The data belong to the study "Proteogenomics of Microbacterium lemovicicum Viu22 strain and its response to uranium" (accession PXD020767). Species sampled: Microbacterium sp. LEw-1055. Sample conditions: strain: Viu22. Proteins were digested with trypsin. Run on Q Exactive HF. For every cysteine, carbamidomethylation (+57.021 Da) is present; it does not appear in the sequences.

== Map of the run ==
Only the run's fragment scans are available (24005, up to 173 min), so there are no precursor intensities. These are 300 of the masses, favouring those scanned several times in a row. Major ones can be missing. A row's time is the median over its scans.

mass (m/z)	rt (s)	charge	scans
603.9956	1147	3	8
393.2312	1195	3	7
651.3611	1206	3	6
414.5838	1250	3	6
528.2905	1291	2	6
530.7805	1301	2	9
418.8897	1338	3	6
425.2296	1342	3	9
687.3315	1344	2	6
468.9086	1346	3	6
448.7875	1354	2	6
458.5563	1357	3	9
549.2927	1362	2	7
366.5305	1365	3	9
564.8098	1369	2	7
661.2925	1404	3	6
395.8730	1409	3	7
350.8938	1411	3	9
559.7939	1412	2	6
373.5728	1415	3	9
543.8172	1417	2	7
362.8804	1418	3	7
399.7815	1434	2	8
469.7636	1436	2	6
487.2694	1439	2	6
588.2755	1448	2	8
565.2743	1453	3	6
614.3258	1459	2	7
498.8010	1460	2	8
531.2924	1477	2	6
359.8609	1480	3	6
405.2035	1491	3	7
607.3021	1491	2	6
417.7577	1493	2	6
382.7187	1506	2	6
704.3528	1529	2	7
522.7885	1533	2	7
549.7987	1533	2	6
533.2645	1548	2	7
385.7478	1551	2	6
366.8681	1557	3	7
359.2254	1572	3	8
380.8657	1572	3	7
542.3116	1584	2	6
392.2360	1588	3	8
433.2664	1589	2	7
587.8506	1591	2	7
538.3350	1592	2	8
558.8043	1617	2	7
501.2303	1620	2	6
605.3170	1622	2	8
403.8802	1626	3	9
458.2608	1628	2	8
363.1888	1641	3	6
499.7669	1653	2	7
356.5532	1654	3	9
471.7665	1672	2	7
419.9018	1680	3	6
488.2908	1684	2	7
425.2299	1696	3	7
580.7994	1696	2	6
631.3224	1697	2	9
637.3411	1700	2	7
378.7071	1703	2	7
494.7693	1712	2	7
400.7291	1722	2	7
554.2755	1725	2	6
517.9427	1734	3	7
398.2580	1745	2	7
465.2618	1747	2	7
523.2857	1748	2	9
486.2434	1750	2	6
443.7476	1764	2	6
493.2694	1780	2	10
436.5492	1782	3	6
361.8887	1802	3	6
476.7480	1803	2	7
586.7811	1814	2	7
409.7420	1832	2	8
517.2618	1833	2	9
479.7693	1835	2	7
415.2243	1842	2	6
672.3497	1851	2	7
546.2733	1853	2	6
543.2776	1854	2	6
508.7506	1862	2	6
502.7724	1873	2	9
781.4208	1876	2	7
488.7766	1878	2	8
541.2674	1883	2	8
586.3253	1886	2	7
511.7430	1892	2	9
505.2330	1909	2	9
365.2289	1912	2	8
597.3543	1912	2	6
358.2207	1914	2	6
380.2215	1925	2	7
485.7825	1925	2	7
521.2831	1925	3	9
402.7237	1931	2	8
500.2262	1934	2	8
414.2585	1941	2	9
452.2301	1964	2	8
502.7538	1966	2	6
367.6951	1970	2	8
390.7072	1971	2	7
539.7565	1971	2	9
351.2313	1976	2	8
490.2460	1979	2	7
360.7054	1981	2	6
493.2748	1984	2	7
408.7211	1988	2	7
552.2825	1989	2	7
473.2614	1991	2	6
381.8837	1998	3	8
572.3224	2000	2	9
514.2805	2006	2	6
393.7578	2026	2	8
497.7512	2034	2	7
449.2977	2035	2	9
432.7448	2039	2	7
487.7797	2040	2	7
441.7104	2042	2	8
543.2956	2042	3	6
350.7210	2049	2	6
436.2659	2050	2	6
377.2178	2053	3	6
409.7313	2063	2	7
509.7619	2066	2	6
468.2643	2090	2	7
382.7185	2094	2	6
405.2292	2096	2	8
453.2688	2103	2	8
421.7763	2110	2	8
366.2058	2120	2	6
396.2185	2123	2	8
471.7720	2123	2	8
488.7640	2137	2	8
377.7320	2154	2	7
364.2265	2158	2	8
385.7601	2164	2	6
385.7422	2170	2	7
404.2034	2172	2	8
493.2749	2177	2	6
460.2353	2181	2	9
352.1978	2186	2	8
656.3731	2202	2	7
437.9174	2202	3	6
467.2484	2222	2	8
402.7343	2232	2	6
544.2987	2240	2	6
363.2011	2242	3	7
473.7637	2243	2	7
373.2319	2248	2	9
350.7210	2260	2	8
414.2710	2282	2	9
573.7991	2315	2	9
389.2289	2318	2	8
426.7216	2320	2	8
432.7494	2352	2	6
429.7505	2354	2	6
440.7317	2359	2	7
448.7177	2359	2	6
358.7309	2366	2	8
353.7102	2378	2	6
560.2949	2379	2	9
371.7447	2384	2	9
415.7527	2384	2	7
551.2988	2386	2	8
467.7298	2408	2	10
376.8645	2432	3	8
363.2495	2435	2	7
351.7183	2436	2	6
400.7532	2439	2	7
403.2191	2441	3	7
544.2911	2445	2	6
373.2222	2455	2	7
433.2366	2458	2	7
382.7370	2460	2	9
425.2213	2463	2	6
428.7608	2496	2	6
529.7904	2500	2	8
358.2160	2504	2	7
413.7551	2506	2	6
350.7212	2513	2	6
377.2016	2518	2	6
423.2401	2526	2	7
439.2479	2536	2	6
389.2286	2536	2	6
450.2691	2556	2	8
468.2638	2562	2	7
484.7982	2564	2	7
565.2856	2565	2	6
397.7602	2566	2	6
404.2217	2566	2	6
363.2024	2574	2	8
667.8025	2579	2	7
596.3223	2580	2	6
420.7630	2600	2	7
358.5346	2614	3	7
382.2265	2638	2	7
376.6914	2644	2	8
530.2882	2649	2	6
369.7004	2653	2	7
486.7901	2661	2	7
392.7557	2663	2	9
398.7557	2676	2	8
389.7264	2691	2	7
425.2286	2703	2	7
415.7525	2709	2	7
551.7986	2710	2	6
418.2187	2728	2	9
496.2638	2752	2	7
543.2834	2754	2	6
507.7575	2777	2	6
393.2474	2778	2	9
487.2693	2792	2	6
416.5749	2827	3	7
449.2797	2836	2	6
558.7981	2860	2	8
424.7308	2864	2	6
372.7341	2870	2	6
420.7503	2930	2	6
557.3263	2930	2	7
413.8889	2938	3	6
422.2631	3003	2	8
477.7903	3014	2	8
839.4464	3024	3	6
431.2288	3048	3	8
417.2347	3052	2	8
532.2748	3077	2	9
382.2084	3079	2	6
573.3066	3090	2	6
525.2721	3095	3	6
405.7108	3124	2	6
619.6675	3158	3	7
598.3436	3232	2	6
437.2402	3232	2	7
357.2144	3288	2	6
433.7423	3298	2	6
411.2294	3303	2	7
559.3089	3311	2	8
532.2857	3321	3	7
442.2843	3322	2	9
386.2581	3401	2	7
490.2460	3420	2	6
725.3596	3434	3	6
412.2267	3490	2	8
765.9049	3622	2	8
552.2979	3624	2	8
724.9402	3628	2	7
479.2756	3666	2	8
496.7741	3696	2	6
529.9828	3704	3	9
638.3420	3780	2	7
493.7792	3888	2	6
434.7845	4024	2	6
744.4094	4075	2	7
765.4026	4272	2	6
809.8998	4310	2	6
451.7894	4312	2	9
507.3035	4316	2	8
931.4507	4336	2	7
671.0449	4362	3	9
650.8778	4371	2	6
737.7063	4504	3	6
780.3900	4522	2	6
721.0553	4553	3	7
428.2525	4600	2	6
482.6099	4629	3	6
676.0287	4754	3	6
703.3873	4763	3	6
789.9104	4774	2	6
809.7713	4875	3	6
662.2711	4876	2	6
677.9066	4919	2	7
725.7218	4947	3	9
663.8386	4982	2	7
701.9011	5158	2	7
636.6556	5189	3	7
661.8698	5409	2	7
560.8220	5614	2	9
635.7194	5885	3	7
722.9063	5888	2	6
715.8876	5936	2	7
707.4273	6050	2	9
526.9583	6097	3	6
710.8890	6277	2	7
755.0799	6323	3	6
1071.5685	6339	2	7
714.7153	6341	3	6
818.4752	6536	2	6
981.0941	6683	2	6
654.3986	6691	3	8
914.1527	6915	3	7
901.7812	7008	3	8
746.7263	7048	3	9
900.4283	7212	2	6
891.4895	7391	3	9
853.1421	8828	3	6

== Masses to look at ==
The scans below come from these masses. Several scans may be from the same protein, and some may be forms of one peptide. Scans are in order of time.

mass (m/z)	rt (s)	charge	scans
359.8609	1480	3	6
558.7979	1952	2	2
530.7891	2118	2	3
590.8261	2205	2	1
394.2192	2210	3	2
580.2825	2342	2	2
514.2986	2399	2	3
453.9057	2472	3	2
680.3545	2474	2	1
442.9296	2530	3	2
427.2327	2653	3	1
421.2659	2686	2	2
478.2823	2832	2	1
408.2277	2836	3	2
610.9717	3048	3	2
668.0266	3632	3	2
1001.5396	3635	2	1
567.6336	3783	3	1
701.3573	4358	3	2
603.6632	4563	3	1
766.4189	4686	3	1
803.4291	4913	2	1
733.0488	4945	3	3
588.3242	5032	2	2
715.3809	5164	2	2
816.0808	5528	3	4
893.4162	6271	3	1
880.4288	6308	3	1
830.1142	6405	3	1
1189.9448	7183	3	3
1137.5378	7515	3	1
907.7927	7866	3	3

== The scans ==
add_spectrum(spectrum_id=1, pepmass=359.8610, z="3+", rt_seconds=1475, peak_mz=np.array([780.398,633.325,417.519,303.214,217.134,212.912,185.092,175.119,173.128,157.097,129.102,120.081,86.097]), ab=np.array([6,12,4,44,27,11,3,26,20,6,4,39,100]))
Fragment annotation:
immonium L/I	86.097
immonium F	120.081
SP-CO internal	157.097
a2	173.128
y1	175.119
SP internal	185.092
y2	303.214
y6	633.325
y7	780.398
Leading candidate: ISPFGSADKR (prob. 0.90)

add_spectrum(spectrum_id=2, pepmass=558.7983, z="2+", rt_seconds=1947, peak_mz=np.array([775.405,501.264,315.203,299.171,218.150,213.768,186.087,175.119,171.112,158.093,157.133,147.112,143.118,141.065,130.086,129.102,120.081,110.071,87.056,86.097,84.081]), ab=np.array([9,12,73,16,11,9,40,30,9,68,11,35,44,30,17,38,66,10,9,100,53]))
Fragment annotation:
immonium K-NH3	84.081
immonium L/I	86.097
a1	87.056
y1-H2O	129.102
y1-NH3	130.086
y1	147.112
a2	158.093
b2	186.087
y2	218.150
b3	299.171
y3	315.203
Leading candidate: NALESSSLPAK (prob. 0.99)

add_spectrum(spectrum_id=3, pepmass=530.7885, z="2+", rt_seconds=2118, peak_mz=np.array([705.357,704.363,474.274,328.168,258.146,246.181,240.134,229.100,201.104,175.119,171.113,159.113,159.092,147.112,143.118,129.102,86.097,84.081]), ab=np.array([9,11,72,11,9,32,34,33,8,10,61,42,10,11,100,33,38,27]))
Fragment annotation:
immonium K-NH3	84.081
y1-H2O	129.102
a2	143.118
y1	147.112
b2	171.113
PM-CO internal	201.104
PM internal	229.100
b3-H2O	240.134
y2	246.181
b3	258.146
PMV internal	328.168
y4	474.274
y6	704.363
Leading candidate: VASVTEPMVK (prob. 0.99)

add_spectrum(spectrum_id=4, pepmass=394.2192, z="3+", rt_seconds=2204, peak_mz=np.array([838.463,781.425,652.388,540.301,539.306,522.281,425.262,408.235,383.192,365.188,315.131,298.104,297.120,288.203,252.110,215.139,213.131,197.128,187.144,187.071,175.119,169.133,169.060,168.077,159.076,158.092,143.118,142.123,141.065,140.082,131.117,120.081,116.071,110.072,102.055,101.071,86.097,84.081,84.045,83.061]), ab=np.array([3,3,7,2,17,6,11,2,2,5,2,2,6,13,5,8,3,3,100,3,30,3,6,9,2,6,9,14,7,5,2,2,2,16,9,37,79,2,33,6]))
Fragment annotation:
immonium E-H2O	84.045
immonium L/I	86.097
immonium Q	101.071
immonium E	102.055
immonium H	110.072
y1-NH3	158.092
GE-CO internal	159.076
GE-H2O internal	169.060
y1	175.119
GE internal	187.071
a2	187.144
b2-H2O	197.128
b2	215.139
NH internal	252.110
y2	288.203
QGE-H2O internal	297.120
QGE internal	315.131
b4-NH3	383.192
y3-NH3	408.235
y3	425.262
y4-NH3	522.281
y4	539.306
y9²⁺	540.301
y5	652.388
y6	781.425
Leading candidate: TIQGEINHLR (prob. 0.99)

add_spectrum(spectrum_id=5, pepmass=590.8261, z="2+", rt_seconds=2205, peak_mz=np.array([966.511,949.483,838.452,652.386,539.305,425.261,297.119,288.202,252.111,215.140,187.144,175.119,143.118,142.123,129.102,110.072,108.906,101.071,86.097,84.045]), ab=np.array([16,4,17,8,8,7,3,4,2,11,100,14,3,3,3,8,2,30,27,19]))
The same neutral mass as scan 4, in a different charge state and at about the same time. Recurring here: that scan's b2, y1, y2, y3, y4 and y5.
Fragment annotation:
immonium E-H2O	84.045
immonium L/I	86.097
immonium Q	101.071
immonium H	110.072
y1	175.119
a2	187.144
b2	215.140
NH internal	252.111
y2	288.202
y3	425.261
y4	539.305
y5	652.386
y7	838.452
y8-NH3	949.483
y8	966.511
Leading candidate: TIQGEINHLR (prob. 0.99)

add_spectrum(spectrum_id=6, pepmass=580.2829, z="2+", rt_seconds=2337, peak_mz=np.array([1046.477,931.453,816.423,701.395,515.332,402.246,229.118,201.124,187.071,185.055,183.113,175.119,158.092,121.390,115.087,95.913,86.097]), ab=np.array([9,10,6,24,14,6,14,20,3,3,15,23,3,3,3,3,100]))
Fragment annotation:
immonium L/I	86.097
y1-NH3	158.092
y1	175.119
GE internal	187.071
a2	201.124
b2	229.118
y3	402.246
y4	515.332
y6	701.395
y7	816.423
y8	931.453
y9	1046.477
Leading candidate: LDDDGEIQVR (prob. 0.99)

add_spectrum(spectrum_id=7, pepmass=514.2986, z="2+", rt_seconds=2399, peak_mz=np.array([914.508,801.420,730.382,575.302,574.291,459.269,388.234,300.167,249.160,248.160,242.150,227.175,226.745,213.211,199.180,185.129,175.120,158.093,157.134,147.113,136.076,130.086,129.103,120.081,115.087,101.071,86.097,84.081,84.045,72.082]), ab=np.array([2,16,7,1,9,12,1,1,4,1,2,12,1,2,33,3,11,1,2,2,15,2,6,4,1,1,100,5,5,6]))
Fragment annotation:
immonium V	72.082
immonium L/I	86.097
LA-CO internal	157.134
y1-NH3	158.093
y1	175.120
LA internal	185.129
a2	199.180
b2	227.175
LAG internal	242.150
y3-NH3	300.167
y4	388.234
y5	459.269
y6	574.291
y8	730.382
y9	801.420
y10	914.508
Leading candidate: ILAGVDAAAAR (prob. 0.99)

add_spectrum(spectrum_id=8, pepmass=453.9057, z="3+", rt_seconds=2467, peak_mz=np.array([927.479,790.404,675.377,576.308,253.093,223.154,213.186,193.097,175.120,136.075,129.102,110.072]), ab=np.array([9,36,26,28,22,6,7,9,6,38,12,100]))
Fragment annotation:
immonium H	110.072
a2	129.102
immonium Y	136.075
HD internal	253.093
y6	576.308
y7	675.377
y8	790.404
y9	927.479
Leading candidate: VGYLHDVSGVTRG (prob. 0.90)

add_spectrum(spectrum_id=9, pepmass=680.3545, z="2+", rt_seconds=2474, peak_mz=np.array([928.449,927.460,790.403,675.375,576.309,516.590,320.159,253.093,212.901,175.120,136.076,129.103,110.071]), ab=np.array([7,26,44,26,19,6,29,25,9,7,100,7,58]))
The same neutral mass as scan 8, in a different charge state and at about the same time. The peaks in common include that scan's y6, y7, y8 and y9.
Fragment annotation:
immonium H	110.071
a2	129.103
immonium Y	136.076
HD internal	253.093
b3	320.159
y6	576.309
y7	675.375
y8	790.403
y9	927.460
b9	928.449
Leading candidate: VGYLHDVSGVTRG (prob. 0.99)

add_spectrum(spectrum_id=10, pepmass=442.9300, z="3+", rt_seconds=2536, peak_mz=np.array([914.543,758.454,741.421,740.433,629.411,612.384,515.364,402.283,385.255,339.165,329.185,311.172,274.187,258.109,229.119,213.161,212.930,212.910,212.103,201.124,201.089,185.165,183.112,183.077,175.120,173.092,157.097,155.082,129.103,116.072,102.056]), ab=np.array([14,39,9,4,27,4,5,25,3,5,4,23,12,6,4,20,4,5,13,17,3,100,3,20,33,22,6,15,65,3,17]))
Fragment annotation:
immonium E	102.056
GV-CO internal	129.103
GV internal	157.097
EA-CO internal	173.092
y1	175.120
EA-H2O internal	183.077
a2	185.165
EA internal	201.089
VE-CO internal	201.124
b2	213.161
VE internal	229.119
EAG internal	258.109
y2	274.187
y3-NH3	385.255
y3	402.283
y4	515.364
y5-NH3	612.384
y5	629.411
y6-NH3	741.421
y6	758.454
y8	914.543
Leading candidate: LVEAGVENIKVR (prob. 0.99)

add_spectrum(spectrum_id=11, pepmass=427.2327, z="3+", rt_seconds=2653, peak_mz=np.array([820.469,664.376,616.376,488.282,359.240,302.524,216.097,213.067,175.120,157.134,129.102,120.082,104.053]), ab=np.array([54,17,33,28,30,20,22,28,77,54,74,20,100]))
Fragment annotation:
immonium M	104.053
immonium F	120.082
a2	157.134
y1	175.120
AGS internal	216.097
y3	359.240
y4	488.282
y5	616.376
y7	820.469
Leading candidate: IAGSMGFKEALR (prob. 0.90)

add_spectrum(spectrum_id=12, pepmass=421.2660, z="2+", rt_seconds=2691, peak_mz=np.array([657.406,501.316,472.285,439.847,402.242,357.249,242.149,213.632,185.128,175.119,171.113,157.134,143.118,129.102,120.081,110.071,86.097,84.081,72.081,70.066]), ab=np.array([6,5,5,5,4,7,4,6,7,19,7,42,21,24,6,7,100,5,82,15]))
Fragment annotation:
immonium V	72.081
immonium L/I	86.097
LG-CO internal	143.118
a2	157.134
LG internal	171.113
y1	175.119
b2	185.128
b3	242.149
y3	402.242
y4	501.316
y6	657.406
Leading candidate: ALGVVLNR (prob. 0.98)

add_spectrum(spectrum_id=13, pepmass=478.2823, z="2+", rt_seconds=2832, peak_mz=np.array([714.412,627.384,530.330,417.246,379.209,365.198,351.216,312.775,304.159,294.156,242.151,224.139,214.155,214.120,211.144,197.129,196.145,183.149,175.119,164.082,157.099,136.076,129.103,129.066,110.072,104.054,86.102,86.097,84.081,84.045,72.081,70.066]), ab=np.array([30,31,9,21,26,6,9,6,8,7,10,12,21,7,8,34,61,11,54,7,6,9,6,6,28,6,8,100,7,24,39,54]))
Fragment annotation:
immonium P	70.066
immonium E-H2O	84.045
immonium L/I	86.097
y1	175.119
PI-CO internal	183.149
PI internal	211.144
a2	214.155
b2-H2O	224.139
b2	242.151
y2	304.159
y3	417.246
y4	530.330
y5	627.384
y6	714.412
Leading candidate: QLSPILER (prob. 0.99)

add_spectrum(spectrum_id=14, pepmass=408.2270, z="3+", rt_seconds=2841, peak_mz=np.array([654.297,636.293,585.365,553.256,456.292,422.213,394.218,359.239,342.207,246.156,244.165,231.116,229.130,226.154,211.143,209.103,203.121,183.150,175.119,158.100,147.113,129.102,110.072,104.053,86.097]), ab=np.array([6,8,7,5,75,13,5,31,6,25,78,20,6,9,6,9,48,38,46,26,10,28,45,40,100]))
Fragment annotation:
immonium L/I	86.097
immonium M	104.053
immonium H	110.072
y1	175.119
LP-CO internal	183.150
HA internal	209.103
LP internal	211.143
y2-NH3	229.130
y2	246.156
y3	359.239
a5	394.218
b5	422.213
y4	456.292
b6	553.256
b7-H2O	636.293
b7	654.297
Leading candidate: GGVHAMTLPIAR (prob. 0.90)

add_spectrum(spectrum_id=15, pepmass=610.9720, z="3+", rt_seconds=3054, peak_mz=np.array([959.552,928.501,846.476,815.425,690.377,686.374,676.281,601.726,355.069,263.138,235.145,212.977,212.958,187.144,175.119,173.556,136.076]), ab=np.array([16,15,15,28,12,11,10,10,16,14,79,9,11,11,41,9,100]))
Fragment annotation:
y1	175.119
b6	676.281
y5	686.374
y7	928.501
Leading candidate: HTDHGQQVIENFLHR (prob. 0.90)

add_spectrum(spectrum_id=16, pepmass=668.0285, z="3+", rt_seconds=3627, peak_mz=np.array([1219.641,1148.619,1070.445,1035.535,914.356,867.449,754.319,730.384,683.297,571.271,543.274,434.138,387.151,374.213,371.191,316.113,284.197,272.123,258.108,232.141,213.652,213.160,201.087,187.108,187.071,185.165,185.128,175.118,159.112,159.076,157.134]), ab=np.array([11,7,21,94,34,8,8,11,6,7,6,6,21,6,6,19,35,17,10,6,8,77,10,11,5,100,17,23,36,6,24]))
Fragment annotation:
AL-CO internal	157.134
AD-CO internal	159.076
y1	175.118
AL internal	185.128
a2	185.165
AD internal	187.071
AE internal	201.087
b2	213.160
ADA internal	258.108
AEA internal	272.123
b3	284.197
DAE internal	316.113
ALAD internal	371.191
y3	374.213
ADAE internal	387.151
y7	730.384
y8	867.449
y10	1035.535
y11	1148.619
y12	1219.641
Leading candidate: IVALADAEALPAHGEAVQAR (prob. 0.90)

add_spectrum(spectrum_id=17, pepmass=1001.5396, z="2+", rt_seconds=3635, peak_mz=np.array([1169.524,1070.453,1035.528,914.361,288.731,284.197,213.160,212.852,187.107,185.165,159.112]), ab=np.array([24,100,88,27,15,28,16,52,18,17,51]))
The same neutral mass as scan 16, in a different charge state and at about the same time. The peaks in common include that scan's b2, b3 and y10.
Fragment annotation:
a2	185.165
b2	213.160
b3	284.197
y10	1035.528
Leading candidate: IVALADAEALPAHGEAVQAR (prob. 0.60)

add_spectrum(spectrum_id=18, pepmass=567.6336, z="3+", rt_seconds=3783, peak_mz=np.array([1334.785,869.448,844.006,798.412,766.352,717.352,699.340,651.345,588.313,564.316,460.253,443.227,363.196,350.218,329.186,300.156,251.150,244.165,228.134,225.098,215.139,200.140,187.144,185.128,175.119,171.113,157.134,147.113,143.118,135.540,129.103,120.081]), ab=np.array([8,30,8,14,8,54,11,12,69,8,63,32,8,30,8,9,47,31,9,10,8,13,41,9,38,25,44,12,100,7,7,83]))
Fragment annotation: none
Leading candidate: none found
A peptide near this m/z would explain some peaks: LHVVDSFAIEGAPSTR, 3+, precursor 566.97. Ions: y1 175.119, b2 251.150, b3 350.218, y3 363.196, y4 460.253, b5 564.316, y6 588.313, b6 651.345, y7 717.352, b7 798.412, b8 869.448

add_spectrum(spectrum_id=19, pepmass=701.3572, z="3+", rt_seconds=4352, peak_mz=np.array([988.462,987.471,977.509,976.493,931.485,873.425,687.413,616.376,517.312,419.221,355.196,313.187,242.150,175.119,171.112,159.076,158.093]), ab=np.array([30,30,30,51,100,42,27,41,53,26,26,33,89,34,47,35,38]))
Fragment annotation:
y1-NH3	158.093
b2	159.076
AV internal	171.112
y1	175.119
IGA internal	242.150
y5	517.312
y6	616.376
y7	687.413
b9	873.425
y9	931.485
b10	987.471
Leading candidate: TGAGRPFADNLADEAVTIGAR (prob. 0.90)

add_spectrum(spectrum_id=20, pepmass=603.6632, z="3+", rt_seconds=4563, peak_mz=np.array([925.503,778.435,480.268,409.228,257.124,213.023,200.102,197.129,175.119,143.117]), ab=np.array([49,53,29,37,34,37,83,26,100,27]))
Fragment annotation:
y1	175.119
b2	200.102
b3	257.124
y3	409.228
y4	480.268
y7	778.435
y8	925.503
Leading candidate: AQGAQTLTLFGLQAPHR (prob. 0.90)

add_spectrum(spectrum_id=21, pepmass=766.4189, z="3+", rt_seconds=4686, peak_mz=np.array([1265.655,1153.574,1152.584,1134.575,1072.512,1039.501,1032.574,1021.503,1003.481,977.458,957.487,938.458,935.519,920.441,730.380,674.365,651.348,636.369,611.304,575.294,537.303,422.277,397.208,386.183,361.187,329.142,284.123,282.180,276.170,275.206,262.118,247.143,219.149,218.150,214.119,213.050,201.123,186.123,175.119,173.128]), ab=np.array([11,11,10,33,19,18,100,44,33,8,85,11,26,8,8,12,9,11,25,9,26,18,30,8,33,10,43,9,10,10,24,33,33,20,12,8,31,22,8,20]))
Fragment annotation:
a2	173.128
b2	201.123
y2	275.206
FK internal	276.170
b3-H2O	282.180
PGE internal	284.123
LPGE internal	397.208
y3	422.277
y4	537.303
PGELVD internal	611.304
y5	636.369
b6	651.348
b9-H2O	920.441
y8	935.519
b9	938.458
b10-H2O	1021.503
y9	1032.574
b10	1039.501
b11-H2O	1134.575
b11	1152.584
b12	1265.655
Leading candidate: VTVVDHADTTLLPGELVDFKK (prob. 0.99)
Further peaks fit a co-eluting peptide: VFNVDPADVTAPMR, 2+, precursor 766.38. Ions: y1 175.119, b2 247.143, b3 361.187, y5 575.294, y6 674.365, y9 957.487, y10 1072.512

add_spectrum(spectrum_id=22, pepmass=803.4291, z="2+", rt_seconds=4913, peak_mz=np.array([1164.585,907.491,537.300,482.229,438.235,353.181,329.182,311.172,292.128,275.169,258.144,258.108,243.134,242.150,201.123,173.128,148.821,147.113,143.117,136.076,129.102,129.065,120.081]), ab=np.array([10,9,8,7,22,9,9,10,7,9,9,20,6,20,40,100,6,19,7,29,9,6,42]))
Fragment annotation:
AG internal	129.065
y1-H2O	129.102
immonium Y	136.076
y1	147.113
a2	173.128
b2	201.123
QL internal	242.150
LE internal	243.134
EQ internal	258.108
y2-NH3	258.144
y2	275.169
YQ internal	292.128
b4-H2O	311.172
b4	329.182
y3	438.235
y4	537.300
y7	907.491
y9	1164.585
Leading candidate: SIAGLEQLQEVYQK (prob. 0.99)

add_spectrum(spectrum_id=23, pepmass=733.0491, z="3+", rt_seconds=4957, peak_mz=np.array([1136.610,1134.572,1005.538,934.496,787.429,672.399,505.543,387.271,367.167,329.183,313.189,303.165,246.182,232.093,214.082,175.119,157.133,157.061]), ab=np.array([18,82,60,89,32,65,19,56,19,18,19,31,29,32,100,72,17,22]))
Fragment annotation:
b1	157.061
y1	175.119
b2	214.082
y5²⁺	313.189
y3	387.271
Leading candidate: (ac)-NGESIGEAAVRFGLETHVLR (prob. 0.40)

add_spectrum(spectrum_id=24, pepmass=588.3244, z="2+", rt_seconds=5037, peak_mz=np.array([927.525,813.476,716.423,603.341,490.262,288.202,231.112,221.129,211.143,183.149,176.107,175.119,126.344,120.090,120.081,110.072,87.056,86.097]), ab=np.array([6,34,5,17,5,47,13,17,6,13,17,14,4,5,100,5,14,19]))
Fragment annotation:
immonium L/I	86.097
immonium N	87.056
immonium F	120.081
y1	175.119
PL-CO internal	183.149
PL internal	211.143
a2	221.129
b2-H2O	231.112
y2	288.202
y4	490.262
y5	603.341
y6	716.423
y7	813.476
y8	927.525
Leading candidate: FTNPLLSDLR (prob. 0.99)

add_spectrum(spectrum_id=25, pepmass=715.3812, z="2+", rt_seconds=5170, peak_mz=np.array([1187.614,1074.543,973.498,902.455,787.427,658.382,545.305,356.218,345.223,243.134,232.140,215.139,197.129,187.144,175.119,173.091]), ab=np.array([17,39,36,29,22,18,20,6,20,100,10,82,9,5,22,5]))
Fragment annotation:
TA internal	173.091
y1	175.119
a2	215.139
y2	232.140
b2	243.134
y3	345.223
b3	356.218
y5	545.305
y6	658.382
y7	787.427
y8	902.455
y9	973.498
y10	1074.543
y11	1187.614
Leading candidate: LELTADELAELGR (prob. 0.99)

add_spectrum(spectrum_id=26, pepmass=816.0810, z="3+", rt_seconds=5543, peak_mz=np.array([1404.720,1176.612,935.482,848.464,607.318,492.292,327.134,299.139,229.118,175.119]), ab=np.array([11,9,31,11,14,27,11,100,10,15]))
Fragment annotation:
y1	175.119
LD internal	229.118
a2	299.139
b2	327.134
y4	492.292
y5	607.318
y8	848.464
y9	935.482
Leading candidate: YYADSSNLKLDIQSGAIDVAFR (prob. 0.90)

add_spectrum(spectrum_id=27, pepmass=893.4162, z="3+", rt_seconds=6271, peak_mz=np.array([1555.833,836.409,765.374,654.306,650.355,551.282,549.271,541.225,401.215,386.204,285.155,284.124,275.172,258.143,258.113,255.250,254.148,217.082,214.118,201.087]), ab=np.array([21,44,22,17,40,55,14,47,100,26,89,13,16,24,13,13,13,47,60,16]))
Fragment annotation:
b2	217.082
y2-NH3	258.143
y2	275.172
PAD internal	284.124
y3-H2O	386.204
PADQE internal	541.225
y4	551.282
y5	650.355
PADQEI internal	654.306
y6	765.374
y7	836.409
Leading candidate: TDTSSPAPADQEISAEEIADVFEQK (prob. 0.90)

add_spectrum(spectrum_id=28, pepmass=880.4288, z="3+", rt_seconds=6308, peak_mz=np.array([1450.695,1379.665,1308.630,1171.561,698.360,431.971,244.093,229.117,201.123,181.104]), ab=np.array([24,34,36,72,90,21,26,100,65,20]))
Fragment annotation:
a2	201.123
b2	229.117
DAG internal	244.093
y6	698.360
y11	1171.561
y12	1308.630
y13	1379.665
y14	1450.695
Leading candidate: IDAGYGDLEAALAAHGSLTDGFVGYR (prob. 0.60)

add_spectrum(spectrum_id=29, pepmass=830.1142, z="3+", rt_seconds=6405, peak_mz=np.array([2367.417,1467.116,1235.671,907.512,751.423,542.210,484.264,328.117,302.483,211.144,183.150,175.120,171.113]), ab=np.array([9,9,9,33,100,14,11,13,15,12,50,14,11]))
Fragment annotation:
b2	171.113
y1	175.120
PL-CO internal	183.150
PL internal	211.144
PDD internal	328.117
y4	484.264
PDDVD internal	542.210
y7	751.423
y9	907.512
Leading candidate: AVPLPDDVDFALGASLGVPAVTAHR (prob. 0.90)

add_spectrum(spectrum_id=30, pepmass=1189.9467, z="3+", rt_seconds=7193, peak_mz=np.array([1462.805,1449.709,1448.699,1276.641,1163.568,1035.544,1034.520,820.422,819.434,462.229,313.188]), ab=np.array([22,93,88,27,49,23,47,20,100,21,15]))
Fragment annotation:
b3	313.188
y4	462.229
y7	819.434
y9	1034.520
y10	1163.568
y11	1276.641
y13	1448.699
y13+i	1449.709
b13	1462.805
Leading candidate: LQATEEPRPDVIITEIGGTVGDIESQPFIESAR (prob. 0.90)

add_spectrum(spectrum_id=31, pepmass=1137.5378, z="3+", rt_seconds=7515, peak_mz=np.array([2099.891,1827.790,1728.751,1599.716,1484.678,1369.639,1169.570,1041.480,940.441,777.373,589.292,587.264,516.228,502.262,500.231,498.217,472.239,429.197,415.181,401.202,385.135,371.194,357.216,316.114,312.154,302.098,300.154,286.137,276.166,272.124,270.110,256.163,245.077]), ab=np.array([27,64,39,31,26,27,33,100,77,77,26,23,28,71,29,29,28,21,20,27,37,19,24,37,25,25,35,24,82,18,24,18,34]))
Fragment annotation:
DE internal	245.077
LAA internal	256.163
GDV internal	272.124
y2	276.166
LGD internal	286.137
b3	300.154
DAD internal	302.098
DEA internal	316.114
AAID internal	371.194
ADTL internal	401.202
b4	415.181
AIDE internal	429.197
b5-H2O	498.217
y4	502.262
b5	516.228
y5	589.292
y7	777.373
y8	940.441
y9	1041.480
y10	1169.570
y12	1369.639
y13	1484.678
y14	1599.716
y15	1728.751
Leading candidate: LDADTLAAIDEALGDVVEDDAEKTYSTSPETR (prob. 0.90)

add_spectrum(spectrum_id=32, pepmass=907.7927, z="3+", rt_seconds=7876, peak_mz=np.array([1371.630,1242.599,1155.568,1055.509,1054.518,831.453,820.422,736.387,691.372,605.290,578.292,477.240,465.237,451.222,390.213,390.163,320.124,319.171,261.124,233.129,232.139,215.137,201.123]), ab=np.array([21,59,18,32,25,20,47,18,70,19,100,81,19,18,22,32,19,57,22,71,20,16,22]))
Fragment annotation:
b2	201.123
IT internal	215.137
y2	232.139
PY-CO internal	233.129
PY internal	261.124
y3	319.171
PYE internal	390.163
y4	390.213
b4	451.222
SYIT internal	465.237
y5	477.240
y6	578.292
y7	691.372
b7	736.387
y8	820.422
b8-H2O	831.453
y10	1054.518
y11	1155.568
y12	1242.599
y13	1371.630
Leading candidate: ISSYITALIAGPYESTFSELTSASGR (prob. 0.99)

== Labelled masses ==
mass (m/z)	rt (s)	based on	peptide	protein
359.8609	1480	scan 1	ISPFGSADKR	prfB
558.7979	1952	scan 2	NALESSSLPAK	DNA topoisomerase (ATP-hydrolyzing) (A0A2T7W4A9)
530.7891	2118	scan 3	VASVTEPMVK	-
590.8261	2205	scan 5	TIQGEINHLR	-
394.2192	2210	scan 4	TIQGEINHLR	-
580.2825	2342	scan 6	LDDDGEIQVR	-
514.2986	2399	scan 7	ILAGVDAAAAR	-
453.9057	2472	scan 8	VGYLHDVSGVTRG	-
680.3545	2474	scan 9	VGYLHDVSGVTRG	-
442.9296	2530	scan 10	LVEAGVENIKVR	-
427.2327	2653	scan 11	IAGSMGFKEALR	-
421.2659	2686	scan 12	ALGVVLNR	-
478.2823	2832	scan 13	QLSPILER	-
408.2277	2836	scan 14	GGVHAMTLPIAR	Short-chain dehydrogenase (A0A4Y3QPM3)
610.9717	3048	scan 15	HTDHGQQVIENFLHR	-
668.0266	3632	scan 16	IVALADAEALPAHGEAVQAR	-
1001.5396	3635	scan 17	IVALADAEALPAHGEAVQAR (uncertain)	-
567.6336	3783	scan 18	unassigned	-
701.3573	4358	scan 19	TGAGRPFADNLADEAVTIGAR	-
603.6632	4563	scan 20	AQGAQTLTLFGLQAPHR	-
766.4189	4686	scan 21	VTVVDHADTTLLPGELVDFKK	-
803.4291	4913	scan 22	SIAGLEQLQEVYQK	-
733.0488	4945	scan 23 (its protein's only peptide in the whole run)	(ac)-NGESIGEAAVRFGLETHVLR (only a guess)	HTH merR-type domain-containing protein (A0A4Y3QN51), if the peptide is right (rests on one peptide)
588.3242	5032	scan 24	FTNPLLSDLR	-
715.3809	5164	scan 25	LELTADELAELGR	-
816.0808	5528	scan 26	YYADSSNLKLDIQSGAIDVAFR	-
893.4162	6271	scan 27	TDTSSPAPADQEISAEEIADVFEQK	-
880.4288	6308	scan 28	IDAGYGDLEAALAAHGSLTDGFVGYR (uncertain)	-
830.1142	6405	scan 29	AVPLPDDVDFALGASLGVPAVTAHR	-
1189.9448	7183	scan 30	LQATEEPRPDVIITEIGGTVGDIESQPFIESAR	-
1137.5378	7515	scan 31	LDADTLAAIDEALGDVVEDDAEKTYSTSPETR	-
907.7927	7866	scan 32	ISSYITALIAGPYESTFSELTSASGR	-